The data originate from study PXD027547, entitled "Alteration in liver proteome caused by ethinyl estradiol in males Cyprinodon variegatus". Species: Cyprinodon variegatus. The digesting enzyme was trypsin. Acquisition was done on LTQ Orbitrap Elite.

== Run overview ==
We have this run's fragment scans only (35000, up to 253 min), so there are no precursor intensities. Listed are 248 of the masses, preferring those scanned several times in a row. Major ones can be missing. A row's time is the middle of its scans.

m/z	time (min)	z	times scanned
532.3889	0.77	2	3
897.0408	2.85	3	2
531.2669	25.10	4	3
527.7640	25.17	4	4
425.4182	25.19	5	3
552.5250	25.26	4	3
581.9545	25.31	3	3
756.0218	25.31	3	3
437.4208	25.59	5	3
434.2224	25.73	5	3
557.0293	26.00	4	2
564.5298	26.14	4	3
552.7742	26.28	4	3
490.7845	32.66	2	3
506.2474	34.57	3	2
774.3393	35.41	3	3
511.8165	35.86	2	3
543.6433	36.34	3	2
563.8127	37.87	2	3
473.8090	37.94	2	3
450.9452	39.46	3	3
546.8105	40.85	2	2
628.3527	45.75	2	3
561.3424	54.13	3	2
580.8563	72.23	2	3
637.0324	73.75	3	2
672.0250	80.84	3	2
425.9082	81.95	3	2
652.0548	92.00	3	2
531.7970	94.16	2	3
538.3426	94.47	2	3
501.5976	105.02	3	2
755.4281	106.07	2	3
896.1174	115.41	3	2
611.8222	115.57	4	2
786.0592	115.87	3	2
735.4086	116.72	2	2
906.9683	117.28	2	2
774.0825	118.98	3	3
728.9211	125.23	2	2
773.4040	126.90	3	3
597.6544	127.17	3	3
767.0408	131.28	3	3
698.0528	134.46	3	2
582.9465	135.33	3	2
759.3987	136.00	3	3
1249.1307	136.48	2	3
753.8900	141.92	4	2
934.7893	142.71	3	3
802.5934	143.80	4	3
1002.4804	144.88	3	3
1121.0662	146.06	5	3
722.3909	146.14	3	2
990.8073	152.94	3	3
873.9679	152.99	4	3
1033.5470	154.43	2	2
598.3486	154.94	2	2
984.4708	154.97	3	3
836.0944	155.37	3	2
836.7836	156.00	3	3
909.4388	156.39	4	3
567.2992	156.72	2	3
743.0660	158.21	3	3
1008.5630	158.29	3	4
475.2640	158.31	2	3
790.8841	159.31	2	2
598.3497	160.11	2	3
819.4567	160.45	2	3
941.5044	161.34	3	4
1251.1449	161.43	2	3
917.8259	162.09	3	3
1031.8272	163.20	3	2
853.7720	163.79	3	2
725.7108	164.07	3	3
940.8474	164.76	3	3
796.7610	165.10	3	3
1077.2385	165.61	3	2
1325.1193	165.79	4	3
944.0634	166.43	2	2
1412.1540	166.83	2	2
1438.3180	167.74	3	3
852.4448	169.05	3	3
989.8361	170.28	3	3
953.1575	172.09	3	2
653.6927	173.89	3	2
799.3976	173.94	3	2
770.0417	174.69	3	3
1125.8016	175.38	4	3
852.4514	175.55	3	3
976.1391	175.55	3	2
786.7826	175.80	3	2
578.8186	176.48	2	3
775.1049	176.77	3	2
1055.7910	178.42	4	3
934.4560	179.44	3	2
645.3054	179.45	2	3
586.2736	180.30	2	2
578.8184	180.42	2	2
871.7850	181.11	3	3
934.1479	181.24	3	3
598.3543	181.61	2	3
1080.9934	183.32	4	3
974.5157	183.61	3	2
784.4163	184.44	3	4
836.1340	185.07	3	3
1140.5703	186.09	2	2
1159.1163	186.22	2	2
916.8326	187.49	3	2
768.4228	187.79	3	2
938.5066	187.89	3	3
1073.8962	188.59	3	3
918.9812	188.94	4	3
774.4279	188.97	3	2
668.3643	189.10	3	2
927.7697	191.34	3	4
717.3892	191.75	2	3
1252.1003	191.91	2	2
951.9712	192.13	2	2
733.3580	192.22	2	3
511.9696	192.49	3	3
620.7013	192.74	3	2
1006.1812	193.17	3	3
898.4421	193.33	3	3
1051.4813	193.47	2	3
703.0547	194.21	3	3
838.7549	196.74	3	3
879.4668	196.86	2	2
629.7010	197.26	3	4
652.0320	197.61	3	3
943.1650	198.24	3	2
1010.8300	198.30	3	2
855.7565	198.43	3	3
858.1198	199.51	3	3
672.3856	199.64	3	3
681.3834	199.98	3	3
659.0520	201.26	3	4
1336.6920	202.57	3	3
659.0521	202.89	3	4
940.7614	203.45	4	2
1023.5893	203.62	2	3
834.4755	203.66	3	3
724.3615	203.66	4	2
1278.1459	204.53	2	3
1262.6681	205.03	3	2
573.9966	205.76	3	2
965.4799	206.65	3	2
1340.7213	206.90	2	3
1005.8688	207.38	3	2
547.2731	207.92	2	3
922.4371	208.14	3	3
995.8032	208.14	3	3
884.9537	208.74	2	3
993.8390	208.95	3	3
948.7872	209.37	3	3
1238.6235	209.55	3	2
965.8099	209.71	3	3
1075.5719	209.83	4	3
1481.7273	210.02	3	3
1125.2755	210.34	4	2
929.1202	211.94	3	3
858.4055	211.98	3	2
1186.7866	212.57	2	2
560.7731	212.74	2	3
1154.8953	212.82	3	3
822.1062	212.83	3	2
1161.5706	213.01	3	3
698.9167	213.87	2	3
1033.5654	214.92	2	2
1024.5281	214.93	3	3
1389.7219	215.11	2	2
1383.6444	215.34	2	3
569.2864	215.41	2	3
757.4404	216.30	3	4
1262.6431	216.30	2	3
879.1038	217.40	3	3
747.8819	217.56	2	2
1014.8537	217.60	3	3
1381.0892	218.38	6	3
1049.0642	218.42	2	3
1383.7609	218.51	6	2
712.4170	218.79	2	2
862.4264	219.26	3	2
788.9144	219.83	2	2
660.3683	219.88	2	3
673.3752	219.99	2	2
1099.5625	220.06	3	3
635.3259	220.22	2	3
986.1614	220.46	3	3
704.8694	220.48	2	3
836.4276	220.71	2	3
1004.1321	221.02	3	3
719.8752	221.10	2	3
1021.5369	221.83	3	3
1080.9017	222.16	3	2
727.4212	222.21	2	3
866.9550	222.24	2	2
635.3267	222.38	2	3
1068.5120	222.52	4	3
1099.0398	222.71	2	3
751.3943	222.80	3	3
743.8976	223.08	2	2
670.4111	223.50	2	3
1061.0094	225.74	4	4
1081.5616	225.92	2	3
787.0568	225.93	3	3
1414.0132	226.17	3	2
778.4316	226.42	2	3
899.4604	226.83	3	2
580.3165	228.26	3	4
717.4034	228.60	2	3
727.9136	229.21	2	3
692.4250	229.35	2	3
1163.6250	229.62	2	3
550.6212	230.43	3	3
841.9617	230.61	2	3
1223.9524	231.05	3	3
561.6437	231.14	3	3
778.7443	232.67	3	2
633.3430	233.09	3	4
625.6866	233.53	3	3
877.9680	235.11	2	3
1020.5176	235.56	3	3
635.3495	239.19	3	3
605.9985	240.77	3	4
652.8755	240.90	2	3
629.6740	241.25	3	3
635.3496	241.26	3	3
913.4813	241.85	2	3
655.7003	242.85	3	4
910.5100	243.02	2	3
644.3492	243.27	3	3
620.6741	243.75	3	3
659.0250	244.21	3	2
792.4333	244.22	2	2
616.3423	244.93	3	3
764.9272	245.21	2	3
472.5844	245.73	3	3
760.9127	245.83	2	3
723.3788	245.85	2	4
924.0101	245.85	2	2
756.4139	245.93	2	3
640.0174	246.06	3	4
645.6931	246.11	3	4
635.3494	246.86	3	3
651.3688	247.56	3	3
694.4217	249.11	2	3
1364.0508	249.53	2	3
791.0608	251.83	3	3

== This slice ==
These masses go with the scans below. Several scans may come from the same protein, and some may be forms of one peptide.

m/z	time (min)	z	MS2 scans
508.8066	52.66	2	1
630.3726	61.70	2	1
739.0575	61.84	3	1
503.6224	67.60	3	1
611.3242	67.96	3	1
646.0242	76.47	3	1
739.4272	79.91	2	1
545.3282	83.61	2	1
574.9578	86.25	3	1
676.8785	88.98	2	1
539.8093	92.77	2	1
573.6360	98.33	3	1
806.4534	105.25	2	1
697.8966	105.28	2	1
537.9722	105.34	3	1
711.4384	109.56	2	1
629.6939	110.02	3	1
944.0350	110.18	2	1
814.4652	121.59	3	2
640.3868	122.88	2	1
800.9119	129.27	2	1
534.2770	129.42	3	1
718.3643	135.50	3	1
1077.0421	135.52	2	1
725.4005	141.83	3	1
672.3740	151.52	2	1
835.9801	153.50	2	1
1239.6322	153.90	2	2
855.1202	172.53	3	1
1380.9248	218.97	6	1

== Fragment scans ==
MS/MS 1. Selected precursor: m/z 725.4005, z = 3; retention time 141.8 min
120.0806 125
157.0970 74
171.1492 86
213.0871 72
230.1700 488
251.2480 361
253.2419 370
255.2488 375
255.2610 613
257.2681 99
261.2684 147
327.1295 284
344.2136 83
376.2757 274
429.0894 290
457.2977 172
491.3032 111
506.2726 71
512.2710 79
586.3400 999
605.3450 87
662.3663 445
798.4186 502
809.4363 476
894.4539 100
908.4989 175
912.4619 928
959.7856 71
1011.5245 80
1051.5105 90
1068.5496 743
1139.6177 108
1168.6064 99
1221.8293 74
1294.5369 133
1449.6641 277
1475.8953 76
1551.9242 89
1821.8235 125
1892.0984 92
Putative peptide: [TMT6plex]-NLEPDNVGVVVFGNDK[TMT6plex] [99%]
Protein: ATP synthase subunit alpha (A0A3Q2G3Z7)
Peak identities:
b3	586.3400
b6	912.4619
b8	1068.5496
b5	798.4186
cleaved tag	230.1700
y5	809.4363
y4	662.3663
int. PDN	327.1295
y1	376.2757
y6	908.4989
b2	457.2977
imm(F)	120.0806
y2	491.3032
b6-H2O	894.4539
y3	605.3450
b1	344.2136
b7	1011.5245
int. VG	157.0970
int. PD	213.0871

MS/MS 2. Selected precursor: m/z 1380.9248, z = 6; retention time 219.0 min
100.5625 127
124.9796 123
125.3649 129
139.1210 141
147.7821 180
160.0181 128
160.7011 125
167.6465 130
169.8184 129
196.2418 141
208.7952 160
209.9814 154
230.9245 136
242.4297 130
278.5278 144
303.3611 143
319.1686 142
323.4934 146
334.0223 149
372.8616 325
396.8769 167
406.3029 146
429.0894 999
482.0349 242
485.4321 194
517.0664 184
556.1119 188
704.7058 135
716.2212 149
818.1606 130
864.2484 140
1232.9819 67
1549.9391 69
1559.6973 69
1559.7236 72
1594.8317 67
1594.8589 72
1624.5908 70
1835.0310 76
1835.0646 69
Putative peptide: unidentified

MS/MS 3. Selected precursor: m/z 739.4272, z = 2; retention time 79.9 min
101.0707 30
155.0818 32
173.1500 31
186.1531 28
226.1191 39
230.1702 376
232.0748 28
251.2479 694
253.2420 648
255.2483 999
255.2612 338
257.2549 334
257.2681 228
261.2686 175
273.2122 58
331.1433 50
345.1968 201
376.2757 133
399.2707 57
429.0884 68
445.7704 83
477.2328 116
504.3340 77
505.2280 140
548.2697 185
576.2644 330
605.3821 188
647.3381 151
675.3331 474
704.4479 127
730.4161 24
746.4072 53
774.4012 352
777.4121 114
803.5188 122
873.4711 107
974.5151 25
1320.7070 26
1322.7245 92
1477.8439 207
Putative peptide: [TMT6plex]-DC[Carbamidomethyl]AVVVTQK[TMT6plex] [99%]
Protein: Proteasome subunit alpha type (A0A3Q2CV74)
Peak identities:
b4	675.3331
cleaved tag	230.1702
b5	774.4012
b3	576.2644
precursor	1477.8439
b1	345.1968
y3	605.3821
a3	548.2697
a4	647.3381
b2	505.2280
y1	376.2757
y4	704.4479
y5	803.5188
a2	477.2328
b6	873.4711
y2	504.3340
a5	746.4072
int. C[Carbamidomethyl]AV	331.1433
imm(Q)	101.0707
b7	974.5151
precursor-H2O(2+)	730.4161

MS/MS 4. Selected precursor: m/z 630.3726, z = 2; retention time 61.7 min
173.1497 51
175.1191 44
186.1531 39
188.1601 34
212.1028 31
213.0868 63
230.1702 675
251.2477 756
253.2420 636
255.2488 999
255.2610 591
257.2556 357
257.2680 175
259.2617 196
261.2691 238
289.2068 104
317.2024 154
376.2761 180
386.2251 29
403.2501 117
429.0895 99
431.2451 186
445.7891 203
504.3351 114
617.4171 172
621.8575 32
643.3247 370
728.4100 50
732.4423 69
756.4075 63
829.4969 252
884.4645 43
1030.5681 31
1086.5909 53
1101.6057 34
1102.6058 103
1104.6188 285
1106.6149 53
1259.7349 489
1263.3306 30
Putative peptide: [TMT6plex]-SNPDIQK[TMT6plex] [99%]
Protein: Beta-hexosaminidase (A0A3Q2CRX3)
Peak identities:
cleaved tag	230.1702
precursor	1259.7349
b4	643.3247
y5	829.4969
b2	431.2451
y1	376.2761
y3	617.4171
b1	317.2024
a2	403.2501
y2	504.3351
a1	289.2068
y4	732.4423
b5	756.4075
a5	728.4100
b6	884.4645
precursor-NH3(2+)	621.8575

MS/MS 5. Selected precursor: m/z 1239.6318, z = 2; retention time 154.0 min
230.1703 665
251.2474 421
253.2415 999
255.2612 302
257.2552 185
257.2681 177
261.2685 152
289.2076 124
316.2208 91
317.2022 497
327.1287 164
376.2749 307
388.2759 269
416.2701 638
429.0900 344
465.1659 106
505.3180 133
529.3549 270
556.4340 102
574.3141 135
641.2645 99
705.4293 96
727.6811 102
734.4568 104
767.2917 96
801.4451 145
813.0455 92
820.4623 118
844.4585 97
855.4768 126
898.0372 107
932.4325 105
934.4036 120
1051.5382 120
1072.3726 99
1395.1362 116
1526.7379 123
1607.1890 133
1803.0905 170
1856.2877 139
Putative peptide: [TMT6plex]-SVLPNDWQSSWEDTVEK[TMT6plex] [99%]
Protein: Apolipoprotein Ea (A0A3Q2CTE1)
Peak identities:
cleaved tag	230.1703
b2	416.2701
b1	317.2022
y1	376.2749
b3	529.3549
a2	388.2759
int. PND	327.1287
y2	505.3180
b6	855.4768
a1	289.2076
y5	820.4623
int. PNDWQ	641.2645
y4	705.4293

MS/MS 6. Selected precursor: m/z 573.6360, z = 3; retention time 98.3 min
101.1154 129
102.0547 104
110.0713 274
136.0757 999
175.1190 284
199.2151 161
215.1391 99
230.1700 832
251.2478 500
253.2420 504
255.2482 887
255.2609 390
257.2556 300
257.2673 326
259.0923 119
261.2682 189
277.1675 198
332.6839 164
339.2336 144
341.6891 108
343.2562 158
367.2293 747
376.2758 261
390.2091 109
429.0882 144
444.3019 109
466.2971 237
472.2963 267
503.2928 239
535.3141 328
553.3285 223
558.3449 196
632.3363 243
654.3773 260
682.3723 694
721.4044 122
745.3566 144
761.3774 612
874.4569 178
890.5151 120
Putative peptide: [TMT6plex]-HVSEYIEELQSR [99%]
Protein: Apolipoprotein Ea (A0A3Q2CTE1)
Peak identities:
imm(Y)	136.0757
cleaved tag	230.1700
b1	367.2293
b4	682.3723
y6	761.3774
b3-H2O	535.3141
y1	175.1190
imm(H)	110.0713
a4	654.3773
y5	632.3363
y4	503.2928
b2	466.2971
b3	553.3285
b3(2+)	277.1675
y7	874.4569
b4-H2O(2+)	332.6839
a1	339.2336
int. EE	259.0923
y3	390.2091
b4(2+)	341.6891
imm(E)	102.0547

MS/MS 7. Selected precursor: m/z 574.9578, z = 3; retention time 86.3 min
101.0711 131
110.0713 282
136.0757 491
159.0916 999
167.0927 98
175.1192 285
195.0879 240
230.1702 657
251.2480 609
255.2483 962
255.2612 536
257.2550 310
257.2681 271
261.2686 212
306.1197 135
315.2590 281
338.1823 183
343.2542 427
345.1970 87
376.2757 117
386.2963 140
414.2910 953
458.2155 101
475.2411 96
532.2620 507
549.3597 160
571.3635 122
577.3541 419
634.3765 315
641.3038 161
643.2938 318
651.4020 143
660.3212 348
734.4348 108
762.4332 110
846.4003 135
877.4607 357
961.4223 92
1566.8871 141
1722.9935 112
Putative peptide: [TMT6plex]-IAYGQDWQGHYR [99%]
Protein: Beta-hexosaminidase (A0A3Q2CRX3)
Peak identities:
imm(W)	159.0916
b2	414.2910
cleaved tag	230.1702
y4	532.2620
imm(Y)	136.0757
b1	343.2542
b3	577.3541
b6	877.4607
y5	660.3212
y5-NH3	643.2938
b4	634.3765
y1	175.1192
imm(H)	110.0713
a1	315.2590
int. GH	195.0879
y2	338.1823
a3	549.3597
a2	386.2963
y6	846.4003
imm(Q)	101.0711
b5	762.4332
a5	734.4348
y3-NH3	458.2155
int. GH-CO	167.0927
y3	475.2411
y7	961.4223

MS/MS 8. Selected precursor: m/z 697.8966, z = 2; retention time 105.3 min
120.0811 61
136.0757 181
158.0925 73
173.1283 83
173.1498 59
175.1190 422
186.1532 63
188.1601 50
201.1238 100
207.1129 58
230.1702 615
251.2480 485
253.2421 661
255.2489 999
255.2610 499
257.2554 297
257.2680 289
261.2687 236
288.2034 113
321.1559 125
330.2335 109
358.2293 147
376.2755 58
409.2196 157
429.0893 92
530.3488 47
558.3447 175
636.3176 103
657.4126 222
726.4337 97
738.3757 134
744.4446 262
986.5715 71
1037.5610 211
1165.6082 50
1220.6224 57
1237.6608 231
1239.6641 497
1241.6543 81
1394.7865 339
Putative peptide: [TMT6plex]-QSLVSIEAYR [99%]
Protein: Methyltransferase-like 26 (A0A3Q2G265)
Peak identities:
cleaved tag	230.1702
y1	175.1190
precursor	1394.7865
b5	744.4446
b4	657.4126
y9	1037.5610
imm(Y)	136.0757
b3	558.3447
y3	409.2196
b1	358.2293
y6	738.3757
y2-NH3	321.1559
a1	330.2335
b5-H2O	726.4337
y1-NH3	158.0925
b7	986.5715
a3	530.3488

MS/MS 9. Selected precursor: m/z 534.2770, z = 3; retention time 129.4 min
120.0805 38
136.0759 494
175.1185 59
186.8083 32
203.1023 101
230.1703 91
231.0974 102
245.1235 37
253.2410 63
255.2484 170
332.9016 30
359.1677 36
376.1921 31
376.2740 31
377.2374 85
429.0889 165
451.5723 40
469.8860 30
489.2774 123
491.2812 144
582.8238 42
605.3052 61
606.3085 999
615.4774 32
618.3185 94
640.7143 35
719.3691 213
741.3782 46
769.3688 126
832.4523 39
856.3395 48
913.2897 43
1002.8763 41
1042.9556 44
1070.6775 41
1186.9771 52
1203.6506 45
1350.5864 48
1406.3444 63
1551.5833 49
Putative peptide: [TMT6plex]-FNDYITELNSR [99%]
Protein: Apolipoprotein Ea (A0A3Q2CTE1)
Peak identities:
b3	606.3085
imm(Y)	136.0759
y6	719.3691
b2	491.2812
b4	769.3688
y4	489.2774
int. TE	231.0974
int. TE-CO	203.1023
y5	618.3185
cleaved tag	230.1703
b1	377.2374
y1	175.1185
a4	741.3782
y7	832.4523
imm(F)	120.0805
y2-NH3	245.1235
y3-NH3	359.1677
y3	376.1921

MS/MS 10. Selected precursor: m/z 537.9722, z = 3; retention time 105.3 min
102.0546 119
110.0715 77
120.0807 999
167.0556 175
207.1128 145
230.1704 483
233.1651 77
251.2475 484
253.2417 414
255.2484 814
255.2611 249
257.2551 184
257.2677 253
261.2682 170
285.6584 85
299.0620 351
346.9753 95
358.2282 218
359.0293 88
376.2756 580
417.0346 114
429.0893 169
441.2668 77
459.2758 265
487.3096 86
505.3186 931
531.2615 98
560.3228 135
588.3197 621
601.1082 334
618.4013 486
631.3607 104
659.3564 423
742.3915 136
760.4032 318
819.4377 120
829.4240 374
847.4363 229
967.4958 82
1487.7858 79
Putative peptide: [TMT6plex]-QTEATSFLEK[TMT6plex] [99%]
Protein: Proteasome subunit alpha type (A0A3Q2CV74)
Peak identities:
imm(F)	120.0807
y2	505.3186
b3	588.3197
y1	376.2756
y3	618.4013
cleaved tag	230.1704
b4	659.3564
b6-H2O	829.4240
b5	760.4032
b2	459.2758
b6	847.4363
b1	358.2282
b5-H2O	742.3915
a3	560.3228
a6	819.4377
imm(E)	102.0546
a4	631.3607
y2-H2O	487.3096
b2-H2O	441.2668

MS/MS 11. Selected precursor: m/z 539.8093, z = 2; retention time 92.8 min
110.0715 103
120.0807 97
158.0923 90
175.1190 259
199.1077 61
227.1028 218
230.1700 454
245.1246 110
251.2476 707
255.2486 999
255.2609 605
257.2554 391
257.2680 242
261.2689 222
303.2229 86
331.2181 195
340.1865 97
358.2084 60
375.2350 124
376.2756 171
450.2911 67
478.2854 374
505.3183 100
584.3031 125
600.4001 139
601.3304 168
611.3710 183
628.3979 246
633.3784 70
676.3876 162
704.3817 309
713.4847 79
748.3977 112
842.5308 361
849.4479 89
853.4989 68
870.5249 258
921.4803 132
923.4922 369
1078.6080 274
Putative peptide: [TMT6plex]-TFPELSR [90%]
Protein: Beta-hexosaminidase (A0A3Q2CRX3)
Peak identities:
cleaved tag	230.1700
b2	478.2854
b4	704.3817
precursor	1078.6080
y1	175.1190
b1	331.2181
y5	601.3304
a4	676.3876
y5-NH3	584.3031
y3	375.2350
y6	748.3977
y2-NH3	245.1246
imm(F)	120.0807
int. PEL	340.1865
y1-NH3	158.0923
a1	303.2229
a2	450.2911
y3-NH3	358.2084

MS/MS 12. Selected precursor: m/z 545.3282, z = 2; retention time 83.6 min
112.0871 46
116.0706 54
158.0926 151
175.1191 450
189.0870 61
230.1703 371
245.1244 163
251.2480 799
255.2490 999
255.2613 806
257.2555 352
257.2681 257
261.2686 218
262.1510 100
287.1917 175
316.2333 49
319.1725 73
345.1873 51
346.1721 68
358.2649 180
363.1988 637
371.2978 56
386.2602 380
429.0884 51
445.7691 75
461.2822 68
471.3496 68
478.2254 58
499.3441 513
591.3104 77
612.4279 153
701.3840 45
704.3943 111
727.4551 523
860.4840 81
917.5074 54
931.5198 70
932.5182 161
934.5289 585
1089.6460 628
Putative peptide: [TMT6plex]-GVLLDTSR [99%]
Protein: Beta-hexosaminidase (A0A3Q2CRX3)
Peak identities:
y3	363.1988
precursor	1089.6460
b5	727.4551
b3	499.3441
y1	175.1191
b2	386.2602
cleaved tag	230.1703
a2	358.2649
b1	287.1917
y2-NH3	245.1244
b4	612.4279
y1-NH3	158.0926
y6	704.3943
y2	262.1510
y5	591.3104
y3-NH3	346.1721
a3	471.3496
y4	478.2254
y3-H2O	345.1873
imm(R-NH3)	112.0871

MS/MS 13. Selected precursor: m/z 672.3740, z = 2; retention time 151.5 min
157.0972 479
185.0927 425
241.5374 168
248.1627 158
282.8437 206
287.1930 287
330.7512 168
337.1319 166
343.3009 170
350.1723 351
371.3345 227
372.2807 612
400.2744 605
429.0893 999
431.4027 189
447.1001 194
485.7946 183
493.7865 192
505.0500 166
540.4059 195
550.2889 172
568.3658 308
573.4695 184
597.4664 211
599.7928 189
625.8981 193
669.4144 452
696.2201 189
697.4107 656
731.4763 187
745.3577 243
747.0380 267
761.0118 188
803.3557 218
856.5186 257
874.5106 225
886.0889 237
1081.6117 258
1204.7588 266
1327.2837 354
Putative peptide: [TMT6plex]-GIPAEPLSPSF [99%]
Protein: Beta-hexosaminidase (A0A3Q2CRX3)
Peak identities:
b5	697.4107
a2	372.2807
b2	400.2744
a5	669.4144
y3	350.1723
b4	568.3658
b1	287.1930
y5	550.2889

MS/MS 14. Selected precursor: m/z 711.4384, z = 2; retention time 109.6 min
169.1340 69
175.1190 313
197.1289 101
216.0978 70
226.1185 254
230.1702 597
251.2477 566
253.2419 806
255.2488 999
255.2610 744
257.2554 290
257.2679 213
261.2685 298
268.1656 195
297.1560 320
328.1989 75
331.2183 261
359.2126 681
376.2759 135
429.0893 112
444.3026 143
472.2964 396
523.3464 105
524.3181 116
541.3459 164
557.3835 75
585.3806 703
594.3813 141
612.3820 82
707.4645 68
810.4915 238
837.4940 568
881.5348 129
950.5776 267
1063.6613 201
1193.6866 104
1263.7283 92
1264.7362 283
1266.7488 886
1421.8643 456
Putative peptide: [TMT6plex]-EILPQAPVAVR [99%]
Protein: Enoyl CoA hydratase domain containing 2 (A0A3Q2DEJ4)
Peak identities:
b3	585.3806
b1	359.2126
cleaved tag	230.1702
y8	837.4940
precursor	1421.8643
b2	472.2964
int. PQA	297.1560
y1	175.1190
y9	950.5776
a1	331.2183
b5	810.4915
y10	1063.6613
int. APV	268.1656
y5	541.3459
a2	444.3026
b6	881.5348
y5-NH3	524.3181
y6	612.3820
a3	557.3835
y3-NH3	328.1989

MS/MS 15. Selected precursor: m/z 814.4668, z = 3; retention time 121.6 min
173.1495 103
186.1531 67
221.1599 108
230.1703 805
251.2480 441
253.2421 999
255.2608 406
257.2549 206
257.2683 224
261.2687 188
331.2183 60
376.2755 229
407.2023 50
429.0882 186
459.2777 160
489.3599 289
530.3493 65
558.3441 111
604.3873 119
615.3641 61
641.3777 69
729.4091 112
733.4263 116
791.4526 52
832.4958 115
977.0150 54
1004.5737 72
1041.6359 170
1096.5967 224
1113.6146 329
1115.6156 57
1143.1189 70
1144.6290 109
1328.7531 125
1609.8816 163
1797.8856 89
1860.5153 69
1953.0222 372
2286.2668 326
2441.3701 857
Putative peptide: [TMT6plex]-TQVGNLRDPVQTAVEDIK[TMT6plex] [99%]
Protein: Apolipoprotein Ea (A0A3Q2CTE1)
Peak identities:
precursor	2441.3701
cleaved tag	230.1703
b16	1953.0222
b8	1113.6146
y2	489.3599
y1	376.2755
b8-NH3	1096.5967
b13	1609.8816
b2	459.2777
y10	1328.7531
y3	604.3873
y4	733.4263
y5	832.4958
b5	729.4091
b3	558.3441
y7	1004.5737
a3	530.3493
b4	615.3641
b1	331.2183
y8-NH3	1115.6156
b16(2+)	977.0150
y12-H2O(2+)	791.4526

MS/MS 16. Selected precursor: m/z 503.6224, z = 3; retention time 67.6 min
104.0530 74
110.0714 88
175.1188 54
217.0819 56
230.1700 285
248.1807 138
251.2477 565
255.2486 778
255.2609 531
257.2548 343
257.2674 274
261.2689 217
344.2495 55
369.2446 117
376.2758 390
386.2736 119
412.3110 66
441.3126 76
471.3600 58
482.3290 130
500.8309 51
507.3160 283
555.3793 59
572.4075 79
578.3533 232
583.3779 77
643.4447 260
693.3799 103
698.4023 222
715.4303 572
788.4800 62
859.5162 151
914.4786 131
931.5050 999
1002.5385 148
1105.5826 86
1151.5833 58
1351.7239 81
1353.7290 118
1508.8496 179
Putative peptide: [TMT6plex]-RLTDTDAMK[TMT6plex] [99%]
Protein: ATP synthase subunit alpha (A0A3Q2G3Z7)
Peak identities:
b6	931.5050
b4	715.4303
y1	376.2758
cleaved tag	230.1700
y2	507.3160
y3	578.3533
b4-NH3	698.4023
precursor	1508.8496
b7	1002.5385
b6-NH3	914.4786
b2-NH3	482.3290
b1	386.2736
y4	693.3799
y8-H2O	1105.5826
a3	572.4075
b3-NH3	583.3779
imm(M)	104.0530
a2	471.3600
int. TD	217.0819

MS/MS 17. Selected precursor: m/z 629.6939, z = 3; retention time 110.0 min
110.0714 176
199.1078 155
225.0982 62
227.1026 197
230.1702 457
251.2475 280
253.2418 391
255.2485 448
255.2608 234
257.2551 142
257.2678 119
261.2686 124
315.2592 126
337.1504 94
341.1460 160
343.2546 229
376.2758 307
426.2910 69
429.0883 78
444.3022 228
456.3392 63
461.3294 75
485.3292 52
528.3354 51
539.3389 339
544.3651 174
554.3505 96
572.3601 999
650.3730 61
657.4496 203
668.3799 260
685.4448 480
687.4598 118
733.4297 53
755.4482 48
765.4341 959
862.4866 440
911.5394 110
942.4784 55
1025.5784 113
Putative peptide: [TMT6plex]-ITQIPENPPEYK[TMT6plex] [99%]
Protein: Terpene cyclase/mutase family member (A0A3Q2GRI9)
Peak identities:
b3	572.3601
y4	765.4341
b4	685.4448
cleaved tag	230.1702
y5	862.4866
y2	539.3389
y1	376.2758
y3	668.3799
b1	343.2546
b2	444.3022
a4	657.4496
int. PE	227.1026
a3	544.3651
int. PEN	341.1460
int. PE-CO	199.1078
a1	315.2592
b7	1025.5784
b6	911.5394
b3-H2O	554.3505
b2-H2O	426.2910
y3-H2O	650.3730

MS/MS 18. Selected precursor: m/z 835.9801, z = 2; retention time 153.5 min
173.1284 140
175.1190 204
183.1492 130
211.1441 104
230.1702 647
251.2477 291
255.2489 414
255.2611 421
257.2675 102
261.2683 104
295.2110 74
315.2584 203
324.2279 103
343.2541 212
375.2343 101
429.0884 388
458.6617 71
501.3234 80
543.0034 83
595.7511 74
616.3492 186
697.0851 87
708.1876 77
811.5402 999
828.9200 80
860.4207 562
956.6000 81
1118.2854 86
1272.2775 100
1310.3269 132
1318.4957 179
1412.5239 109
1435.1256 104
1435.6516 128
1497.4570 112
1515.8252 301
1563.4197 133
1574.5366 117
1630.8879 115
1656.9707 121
Putative peptide: [TMT6plex]-LSADEDPLILSLR [99%]
Protein: Terpene cyclase/mutase family member (A0A3Q2GRI9)
Peak identities:
y7	811.5402
cleaved tag	230.1702
b6	860.4207
b1	343.2541
y1	175.1190
a1	315.2584
b4	616.3492
int. PLI	324.2279
y3	375.2343
b3	501.3234

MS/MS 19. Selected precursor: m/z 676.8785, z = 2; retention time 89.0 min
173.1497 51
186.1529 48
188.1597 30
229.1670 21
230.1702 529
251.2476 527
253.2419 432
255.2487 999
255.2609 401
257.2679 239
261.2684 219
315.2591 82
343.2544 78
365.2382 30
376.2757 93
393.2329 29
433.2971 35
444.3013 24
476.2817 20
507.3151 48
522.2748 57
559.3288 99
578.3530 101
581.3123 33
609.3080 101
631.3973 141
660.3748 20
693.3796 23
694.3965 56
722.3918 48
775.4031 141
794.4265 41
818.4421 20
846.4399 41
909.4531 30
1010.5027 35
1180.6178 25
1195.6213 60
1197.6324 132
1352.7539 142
Against scan 16, the neutral mass is about 156.10 Da lighter. Shared peaks include that scan's y1, y2, y3 and y4. Moved by the same mass: scan 16's b4 to 559.3288 (b3 here), b6 to 775.4031 (b5 here), b7 to 846.4399 (b6 here).
Putative peptide: [TMT6plex]-LTDTDAMK[TMT6plex] [99%]
Protein: ATP synthase subunit alpha (A0A3Q2G3Z7)
Peak identities:
cleaved tag	230.1702
precursor	1352.7539
b5	775.4031
y3	578.3530
b3	559.3288
y1	376.2757
a1	315.2591
b1	343.2544
y2	507.3151
b6	846.4399
y5	794.4265
y7	1010.5027
y6	909.4531
b2	444.3013
y4	693.3796
b4	660.3748
a6	818.4421

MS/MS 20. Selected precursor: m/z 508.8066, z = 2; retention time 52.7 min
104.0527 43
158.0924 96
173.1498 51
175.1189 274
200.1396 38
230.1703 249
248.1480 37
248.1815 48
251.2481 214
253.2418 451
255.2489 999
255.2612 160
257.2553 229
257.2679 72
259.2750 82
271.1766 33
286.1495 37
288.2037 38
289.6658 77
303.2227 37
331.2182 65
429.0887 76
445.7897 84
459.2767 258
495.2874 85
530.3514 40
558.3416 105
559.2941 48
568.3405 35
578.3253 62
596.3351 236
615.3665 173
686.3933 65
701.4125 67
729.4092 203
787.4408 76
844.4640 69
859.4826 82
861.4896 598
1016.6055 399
Compared with scan 15, the neutral mass is about 1424.78 Da lighter. Recurring here: that scan's b1, b2, b3, b4 and b5.
Putative peptide: [TMT6plex]-TQVGNLR [85%] or other [15%]
Protein: Apolipoprotein Ea (A0A3Q2CTE1)
Peak identities:
precursor	1016.6055
y1	175.1189
b2	459.2767
cleaved tag	230.1703
b5	729.4092
b4	615.3665
b3	558.3416
y1-NH3	158.0924
a5	701.4125
b1	331.2182
y6	686.3933
a3	530.3514
y2	288.2037
a1	303.2227
y2-NH3	271.1766

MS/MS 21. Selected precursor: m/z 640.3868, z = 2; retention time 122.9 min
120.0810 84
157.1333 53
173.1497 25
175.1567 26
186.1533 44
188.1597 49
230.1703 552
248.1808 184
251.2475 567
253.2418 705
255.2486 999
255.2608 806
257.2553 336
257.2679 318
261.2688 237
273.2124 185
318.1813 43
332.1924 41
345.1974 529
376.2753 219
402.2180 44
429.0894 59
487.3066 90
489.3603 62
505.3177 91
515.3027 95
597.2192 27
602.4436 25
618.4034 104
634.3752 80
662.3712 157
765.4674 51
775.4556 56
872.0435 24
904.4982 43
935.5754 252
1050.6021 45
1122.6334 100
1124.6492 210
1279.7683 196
Putative peptide: [TMT6plex]-N[Deamidated]GLFLEK[TMT6plex] [99%]
Protein: Methyltransferase-like 26 (A0A3Q2G265)
Peak identities:
cleaved tag	230.1703
b1	345.1974
y6	935.5754
y1	376.2753
precursor	1279.7683
b4	662.3712
y3	618.4034
b3	515.3027
y2	505.3177
a3	487.3066
imm(F)	120.0810
a4	634.3752
b5	775.4556
y4	765.4674
b2	402.2180
int. GLF	318.1813
b6	904.4982

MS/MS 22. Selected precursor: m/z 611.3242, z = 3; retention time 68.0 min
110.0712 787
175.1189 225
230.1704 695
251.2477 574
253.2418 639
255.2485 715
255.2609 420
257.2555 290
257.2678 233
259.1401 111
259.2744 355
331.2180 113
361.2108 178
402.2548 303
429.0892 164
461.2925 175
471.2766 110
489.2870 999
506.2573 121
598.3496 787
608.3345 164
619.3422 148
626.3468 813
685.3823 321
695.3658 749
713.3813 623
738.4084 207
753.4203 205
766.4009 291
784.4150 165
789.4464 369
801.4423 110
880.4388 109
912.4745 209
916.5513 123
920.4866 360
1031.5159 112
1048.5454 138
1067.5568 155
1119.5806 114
Putative peptide: [TMT6plex]-TASHSAQMGLIETTR [99%]
Protein: Enoyl CoA hydratase domain containing 2 (A0A3Q2DEJ4)
Peak identities:
b3	489.2870
b4	626.3468
imm(H)	110.0712
a4	598.3496
b5-H2O	695.3658
cleaved tag	230.1704
b5	713.3813
y7	789.4464
y8	920.4866
a5	685.3823
b2	402.2548
b6-H2O	766.4009
y1	175.1189
b7	912.4745
a3	461.2925
b6	784.4150
b4-H2O	608.3345
y5	619.3422
y9	1048.5454
y4	506.2573
y10	1119.5806
b1	331.2180
y9-NH3	1031.5159
y2-NH3	259.1401
b3-H2O	471.2766

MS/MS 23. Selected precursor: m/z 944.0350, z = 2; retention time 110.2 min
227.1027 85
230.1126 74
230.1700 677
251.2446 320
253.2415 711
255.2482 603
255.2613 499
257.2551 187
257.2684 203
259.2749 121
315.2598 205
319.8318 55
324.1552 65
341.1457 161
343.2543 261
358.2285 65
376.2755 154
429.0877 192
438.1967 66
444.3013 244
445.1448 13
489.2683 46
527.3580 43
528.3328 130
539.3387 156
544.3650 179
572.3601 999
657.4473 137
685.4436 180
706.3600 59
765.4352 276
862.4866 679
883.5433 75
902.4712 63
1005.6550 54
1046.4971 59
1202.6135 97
The same neutral mass as scan 17, in a different charge state and at about the same time. Shared peaks include scan 17's b1, b2, b3, b4, y1, y2, y4 and y5.
Putative peptide: [TMT6plex]-ITQIPENPPEYK[TMT6plex] [99%]
Protein: Terpene cyclase/mutase family member (A0A3Q2GRI9)
Peak identities:
b3	572.3601
y5	862.4866
cleaved tag	230.1700
y4	765.4352
b1	343.2543
b2	444.3013
a1	315.2598
b4	685.4436
a3	544.3650
int. PEN	341.1457
y2	539.3387
y1	376.2755
a4	657.4473
y8	1202.6135
int. PE	227.1027
int. TQ	230.1126
int. PENP	438.1967
int. PPE	324.1552

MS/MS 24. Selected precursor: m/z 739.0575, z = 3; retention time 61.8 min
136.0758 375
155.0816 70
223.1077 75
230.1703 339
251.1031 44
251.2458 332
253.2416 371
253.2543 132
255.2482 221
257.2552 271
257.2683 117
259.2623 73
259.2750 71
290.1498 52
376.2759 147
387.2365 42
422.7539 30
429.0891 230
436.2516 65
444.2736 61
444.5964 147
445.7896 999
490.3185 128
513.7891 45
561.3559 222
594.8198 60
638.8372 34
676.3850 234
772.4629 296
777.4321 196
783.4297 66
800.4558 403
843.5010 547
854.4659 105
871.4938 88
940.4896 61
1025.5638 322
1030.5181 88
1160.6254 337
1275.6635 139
Putative peptide: [TMT6plex]-RQTGQAPGYSYTDANK[TMT6plex] [99%]
Protein: Cytochrome c, somatic b (A0A3Q2CAD7)
Peak identities:
a6	843.5010
b5	800.4558
imm(Y)	136.0758
cleaved tag	230.1703
b8	1025.5638
a5	772.4629
y4	676.3850
y3	561.3559
y5	777.4321
y1	376.2759
b10	1275.6635
y2	490.3185
b6-NH3	854.4659
b6	871.4938
b5-NH3	783.4297
b6(2+)	436.2516
y6	940.4896
b9(2+)	594.8198

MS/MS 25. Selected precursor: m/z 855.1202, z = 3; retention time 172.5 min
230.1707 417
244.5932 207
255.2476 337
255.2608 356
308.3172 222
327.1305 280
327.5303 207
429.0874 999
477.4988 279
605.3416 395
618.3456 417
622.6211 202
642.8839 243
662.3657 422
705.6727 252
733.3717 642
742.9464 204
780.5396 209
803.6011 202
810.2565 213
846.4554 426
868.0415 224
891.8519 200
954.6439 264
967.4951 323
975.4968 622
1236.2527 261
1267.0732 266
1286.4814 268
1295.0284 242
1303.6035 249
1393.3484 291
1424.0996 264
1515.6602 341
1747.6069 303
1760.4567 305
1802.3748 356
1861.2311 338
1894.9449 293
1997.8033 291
Against scan 1, the neutral mass is about 389.16 Da heavier. The peaks in common include scan 1's y3 and y4. Moved by the same mass: scan 1's b1 to 733.3717 (b5 here), b2 to 846.4554 (b6 here), b3 to 975.4968 (b7 here).
Putative peptide: [TMT6plex]-GMSLN[Deamidated]LEPDNVGVVVFGNDK[TMT6plex] [90%]
Protein: ATP synthase subunit alpha (A0A3Q2G3Z7)
Peak identities:
b5	733.3717
b7	975.4968
b6	846.4554
y4	662.3657
b4	618.3456
cleaved tag	230.1707
y3	605.3416
int. PDN	327.1305

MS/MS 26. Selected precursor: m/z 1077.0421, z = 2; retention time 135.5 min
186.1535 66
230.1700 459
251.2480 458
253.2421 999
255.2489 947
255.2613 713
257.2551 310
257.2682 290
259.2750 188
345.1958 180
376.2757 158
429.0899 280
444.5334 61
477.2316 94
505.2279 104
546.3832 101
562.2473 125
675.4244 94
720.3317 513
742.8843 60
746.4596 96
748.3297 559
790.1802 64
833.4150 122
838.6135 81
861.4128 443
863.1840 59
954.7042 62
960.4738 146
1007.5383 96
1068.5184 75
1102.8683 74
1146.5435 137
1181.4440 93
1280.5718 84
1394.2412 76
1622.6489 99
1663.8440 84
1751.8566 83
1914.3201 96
Putative peptide: [TMT6plex]-DC[Carbamidomethyl]GWIVADC[Carbamidomethyl]TAEGLK[TMT6plex] [99%]
Protein: Terpene cyclase/mutase family member (A0A3Q2GRI9)
Peak identities:
b4	748.3297
a4	720.3317
cleaved tag	230.1700
b5	861.4128
b1	345.1958
y1	376.2757
b6	960.4738
b8	1146.5435
b3	562.2473
a5	833.4150
b2	505.2279
y3	546.3832
y5	746.4596
y7	1007.5383
a2	477.2316
y4	675.4244
precursor-NH3(2+)	1068.5184

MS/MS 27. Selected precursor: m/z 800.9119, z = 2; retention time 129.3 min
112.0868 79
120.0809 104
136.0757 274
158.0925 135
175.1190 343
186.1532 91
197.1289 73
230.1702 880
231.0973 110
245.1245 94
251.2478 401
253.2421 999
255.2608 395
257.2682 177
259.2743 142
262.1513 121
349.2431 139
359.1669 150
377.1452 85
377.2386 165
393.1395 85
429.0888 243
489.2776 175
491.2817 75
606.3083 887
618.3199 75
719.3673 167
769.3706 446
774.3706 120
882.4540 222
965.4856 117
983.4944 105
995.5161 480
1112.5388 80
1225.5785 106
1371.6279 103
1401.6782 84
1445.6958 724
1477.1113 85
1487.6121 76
The same neutral mass as scan 9, in a different charge state and at about the same time. Shared peaks include scan 9's b1, b2, b3, b4, y1, y4, y5 and y6.
Putative peptide: [TMT6plex]-FNDYITELNSR [99%]
Protein: Apolipoprotein Ea (A0A3Q2CTE1)
Peak identities:
b3	606.3083
cleaved tag	230.1702
y8	995.5161
b4	769.3706
y1	175.1190
imm(Y)	136.0757
b5	882.4540
y4	489.2776
y6	719.3673
b1	377.2386
y3-NH3	359.1669
a1	349.2431
y1-NH3	158.0925
y2	262.1513
b6-H2O	965.4856
int. TE	231.0973
b6	983.4944
imm(F)	120.0809
y2-NH3	245.1245
int. NDY	393.1395
b7	1112.5388
imm(R-NH3)	112.0868
b2	491.2817
y5	618.3199

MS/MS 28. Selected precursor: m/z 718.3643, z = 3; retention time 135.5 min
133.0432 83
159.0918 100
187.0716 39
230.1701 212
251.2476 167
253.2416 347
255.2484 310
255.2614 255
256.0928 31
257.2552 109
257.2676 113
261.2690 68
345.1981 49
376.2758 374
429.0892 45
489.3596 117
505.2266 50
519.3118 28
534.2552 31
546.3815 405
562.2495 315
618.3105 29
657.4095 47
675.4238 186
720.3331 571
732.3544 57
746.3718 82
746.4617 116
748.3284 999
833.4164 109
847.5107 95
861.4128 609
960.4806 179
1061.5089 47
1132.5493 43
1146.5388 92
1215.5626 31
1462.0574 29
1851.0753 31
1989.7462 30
Same neutral mass as scan 26, in a different charge state and at about the same time. Shared peaks include that scan's b4, b5, b6, b8, y1, y3, y4 and y5.
Putative peptide: [TMT6plex]-DC[Carbamidomethyl]GWIVADC[Carbamidomethyl]TAEGLK[TMT6plex] [99%]
Protein: Terpene cyclase/mutase family member (A0A3Q2GRI9)
Peak identities:
b4	748.3284
b5	861.4128
a4	720.3331
y3	546.3815
y1	376.2758
b3	562.2495
cleaved tag	230.1701
y4	675.4238
b6	960.4806
y2	489.3596
y5	746.4617
a5	833.4164
imm(W)	159.0918
y6	847.5107
b8	1146.5388
imm(C(cam))	133.0432
b2	505.2266
b1	345.1981
y4-H2O	657.4095
int. AD	187.0716
a3	534.2552

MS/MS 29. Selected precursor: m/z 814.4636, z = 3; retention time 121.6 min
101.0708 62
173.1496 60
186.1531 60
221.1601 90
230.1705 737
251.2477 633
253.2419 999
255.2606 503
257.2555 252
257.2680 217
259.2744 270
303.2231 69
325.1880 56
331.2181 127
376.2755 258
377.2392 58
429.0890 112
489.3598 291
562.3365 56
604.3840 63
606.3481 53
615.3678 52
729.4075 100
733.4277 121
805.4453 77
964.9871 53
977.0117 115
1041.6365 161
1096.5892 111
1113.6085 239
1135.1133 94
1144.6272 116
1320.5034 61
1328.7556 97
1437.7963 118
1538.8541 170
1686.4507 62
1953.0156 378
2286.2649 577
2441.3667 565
The same precursor as scan 15 and at about the same time. Shared peaks include scan 15's b8, b16, b16(2+), y1, y2, y3, y4 and y10.
Putative peptide: [TMT6plex]-TQVGNLRDPVQTAVEDIK[TMT6plex] [99%]
Protein: Apolipoprotein Ea (A0A3Q2CTE1)
Peak identities:
cleaved tag	230.1705
precursor	2441.3667
b16	1953.0156
y2	489.3598
y1	376.2755
b8	1113.6085
b12	1538.8541
b1	331.2181
y4	733.4277
b11	1437.7963
b16(2+)	977.0117
b8-NH3	1096.5892
b5	729.4075
y10	1328.7556
b13(2+)	805.4453
a1	303.2231
y3	604.3840
imm(Q)	101.0708
int. PVQ	325.1880
b4	615.3678

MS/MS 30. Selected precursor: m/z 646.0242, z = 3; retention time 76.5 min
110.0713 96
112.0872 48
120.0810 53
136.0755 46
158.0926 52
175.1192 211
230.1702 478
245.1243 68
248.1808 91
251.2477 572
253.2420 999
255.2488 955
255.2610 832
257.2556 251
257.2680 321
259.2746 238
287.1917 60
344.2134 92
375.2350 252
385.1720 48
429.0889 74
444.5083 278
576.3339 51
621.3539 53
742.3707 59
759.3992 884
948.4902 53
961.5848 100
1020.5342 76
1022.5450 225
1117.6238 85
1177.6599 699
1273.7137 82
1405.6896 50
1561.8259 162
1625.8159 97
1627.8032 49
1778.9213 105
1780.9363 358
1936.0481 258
Putative peptide: [TMT6plex]-GGPYK[TMT6plex]TDPATDLSR [90%]
Protein: Terpene cyclase/mutase family member (A0A3Q2GRI9)
Peak identities:
y7	759.3992
b7	1177.6599
cleaved tag	230.1702
precursor	1936.0481
y3	375.2350
y1	175.1192
b11	1561.8259
b5	961.5848
b2	344.2134
y2-NH3	245.1243
b1	287.1917
y7-NH3	742.3707
y1-NH3	158.0926
int. TDPA	385.1720
imm(R-NH3)	112.0872
imm(Y)	136.0755

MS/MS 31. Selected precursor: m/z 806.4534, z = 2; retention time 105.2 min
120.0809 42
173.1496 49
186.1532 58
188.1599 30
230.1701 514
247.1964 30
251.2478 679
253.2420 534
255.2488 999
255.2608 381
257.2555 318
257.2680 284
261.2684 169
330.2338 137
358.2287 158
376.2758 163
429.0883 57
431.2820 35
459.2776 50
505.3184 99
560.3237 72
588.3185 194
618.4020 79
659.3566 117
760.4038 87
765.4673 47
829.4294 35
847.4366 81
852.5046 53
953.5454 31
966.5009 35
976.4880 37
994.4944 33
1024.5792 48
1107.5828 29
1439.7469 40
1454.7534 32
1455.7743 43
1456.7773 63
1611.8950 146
Same neutral mass as scan 10, at another charge and at about the same time. Recurring here: scan 10's b2, b3, b4, b5, b6, y1, y2 and y3.
Putative peptide: [TMT6plex]-QTEATSFLEK[TMT6plex] [99%]
Protein: Proteasome subunit alpha type (A0A3Q2CV74)
Peak identities:
cleaved tag	230.1701
b3	588.3185
y1	376.2758
b1	358.2287
precursor	1611.8950
a1	330.2338
b4	659.3566
y2	505.3184
b5	760.4038
b6	847.4366
y3	618.4020
a3	560.3237
y5	852.5046
b2	459.2776
y7	1024.5792
y4	765.4673
imm(F)	120.0809
b7-H2O	976.4880
b6-H2O	829.4294
a2	431.2820
y6	953.5454
b8	1107.5828

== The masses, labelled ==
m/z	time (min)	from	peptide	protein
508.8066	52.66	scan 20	[TMT6plex]-TQVGNLR	Apolipoprotein Ea (A0A3Q2CTE1)
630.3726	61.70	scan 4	[TMT6plex]-SNPDIQK[TMT6plex]	Beta-hexosaminidase (A0A3Q2CRX3)
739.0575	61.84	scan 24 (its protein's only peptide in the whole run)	[TMT6plex]-RQTGQAPGYSYTDANK[TMT6plex]	Cytochrome c, somatic b (A0A3Q2CAD7) (rests on one peptide)
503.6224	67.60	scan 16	[TMT6plex]-RLTDTDAMK[TMT6plex]	ATP synthase subunit alpha (A0A3Q2G3Z7)
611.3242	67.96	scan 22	[TMT6plex]-TASHSAQMGLIETTR	Enoyl CoA hydratase domain containing 2 (A0A3Q2DEJ4)
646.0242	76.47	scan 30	[TMT6plex]-GGPYK[TMT6plex]TDPATDLSR	Terpene cyclase/mutase family member (A0A3Q2GRI9)
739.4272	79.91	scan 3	[TMT6plex]-DC[Carbamidomethyl]AVVVTQK[TMT6plex]	Proteasome subunit alpha type (A0A3Q2CV74)
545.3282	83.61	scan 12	[TMT6plex]-GVLLDTSR	Beta-hexosaminidase (A0A3Q2CRX3)
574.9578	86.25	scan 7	[TMT6plex]-IAYGQDWQGHYR	Beta-hexosaminidase (A0A3Q2CRX3)
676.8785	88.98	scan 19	[TMT6plex]-LTDTDAMK[TMT6plex]	ATP synthase subunit alpha (A0A3Q2G3Z7)
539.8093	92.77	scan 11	[TMT6plex]-TFPELSR	Beta-hexosaminidase (A0A3Q2CRX3)
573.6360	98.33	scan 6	[TMT6plex]-HVSEYIEELQSR	Apolipoprotein Ea (A0A3Q2CTE1)
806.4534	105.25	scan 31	[TMT6plex]-QTEATSFLEK[TMT6plex]	Proteasome subunit alpha type (A0A3Q2CV74)
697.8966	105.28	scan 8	[TMT6plex]-QSLVSIEAYR	Methyltransferase-like 26 (A0A3Q2G265)
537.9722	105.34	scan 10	[TMT6plex]-QTEATSFLEK[TMT6plex]	Proteasome subunit alpha type (A0A3Q2CV74)
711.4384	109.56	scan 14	[TMT6plex]-EILPQAPVAVR	Enoyl CoA hydratase domain containing 2 (A0A3Q2DEJ4)
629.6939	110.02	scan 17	[TMT6plex]-ITQIPENPPEYK[TMT6plex]	Terpene cyclase/mutase family member (A0A3Q2GRI9)
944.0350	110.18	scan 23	[TMT6plex]-ITQIPENPPEYK[TMT6plex]	Terpene cyclase/mutase family member (A0A3Q2GRI9)
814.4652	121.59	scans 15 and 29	[TMT6plex]-TQVGNLRDPVQTAVEDIK[TMT6plex]	Apolipoprotein Ea (A0A3Q2CTE1)
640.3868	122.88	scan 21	[TMT6plex]-N[Deamidated]GLFLEK[TMT6plex]	Methyltransferase-like 26 (A0A3Q2G265)
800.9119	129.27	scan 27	[TMT6plex]-FNDYITELNSR	Apolipoprotein Ea (A0A3Q2CTE1)
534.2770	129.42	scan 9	[TMT6plex]-FNDYITELNSR	Apolipoprotein Ea (A0A3Q2CTE1)
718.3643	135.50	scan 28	[TMT6plex]-DC[Carbamidomethyl]GWIVADC[Carbamidomethyl]TAEGLK[TMT6plex]	Terpene cyclase/mutase family member (A0A3Q2GRI9)
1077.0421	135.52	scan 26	[TMT6plex]-DC[Carbamidomethyl]GWIVADC[Carbamidomethyl]TAEGLK[TMT6plex]	Terpene cyclase/mutase family member (A0A3Q2GRI9)
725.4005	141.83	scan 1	[TMT6plex]-NLEPDNVGVVVFGNDK[TMT6plex]	ATP synthase subunit alpha (A0A3Q2G3Z7)
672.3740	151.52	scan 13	[TMT6plex]-GIPAEPLSPSF	Beta-hexosaminidase (A0A3Q2CRX3)
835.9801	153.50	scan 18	[TMT6plex]-LSADEDPLILSLR	Terpene cyclase/mutase family member (A0A3Q2GRI9)
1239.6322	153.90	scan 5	[TMT6plex]-SVLPNDWQSSWEDTVEK[TMT6plex]	Apolipoprotein Ea (A0A3Q2CTE1)
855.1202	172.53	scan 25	[TMT6plex]-GMSLN[Deamidated]LEPDNVGVVVFGNDK[TMT6plex]	ATP synthase subunit alpha (A0A3Q2G3Z7)
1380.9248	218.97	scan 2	unknown	-

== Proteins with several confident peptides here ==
- Scans 1, 16, 19 and 25: 4 peptides of ATP synthase subunit alpha (A0A3Q2G3Z7). These scans cover residues 103-122 and 261-269 of its 551 residues.
- Scans 3, 10 and 31: 2 peptides of Proteasome subunit alpha type (A0A3Q2CV74). These scans cover residues 46-54 and 172-181 of its 246 residues.
- Scans 4, 7, 11, 12 and 13: 5 peptides of Beta-hexosaminidase (A0A3Q2CRX3). These scans cover residues 189-196, 235-241, 349-355, 442-453 and 528-538 of its 546 residues.
- Scans 5, 6, 9, 15, 20, 27 and 29: 5 peptides of Apolipoprotein Ea (A0A3Q2CTE1). These scans cover residues 29-56, 171-182 and 218-235 of its 271 residues.
- Scans 8 and 21: 2 peptides of Methyltransferase-like 26 (A0A3Q2G265). These scans cover residues 61-70 and 181-187 of its 206 residues.
- Scans 14 and 22: 2 peptides of Enoyl CoA hydratase domain containing 2 (A0A3Q2DEJ4). These scans cover residues 185-199 and 264-274 of its 326 residues.
- Scans 17, 18, 23, 26, 28 and 30: 4 peptides of Terpene cyclase/mutase family member (A0A3Q2GRI9). These scans cover residues 11-24, 249-261, 421-432 and 449-463 of its 733 residues.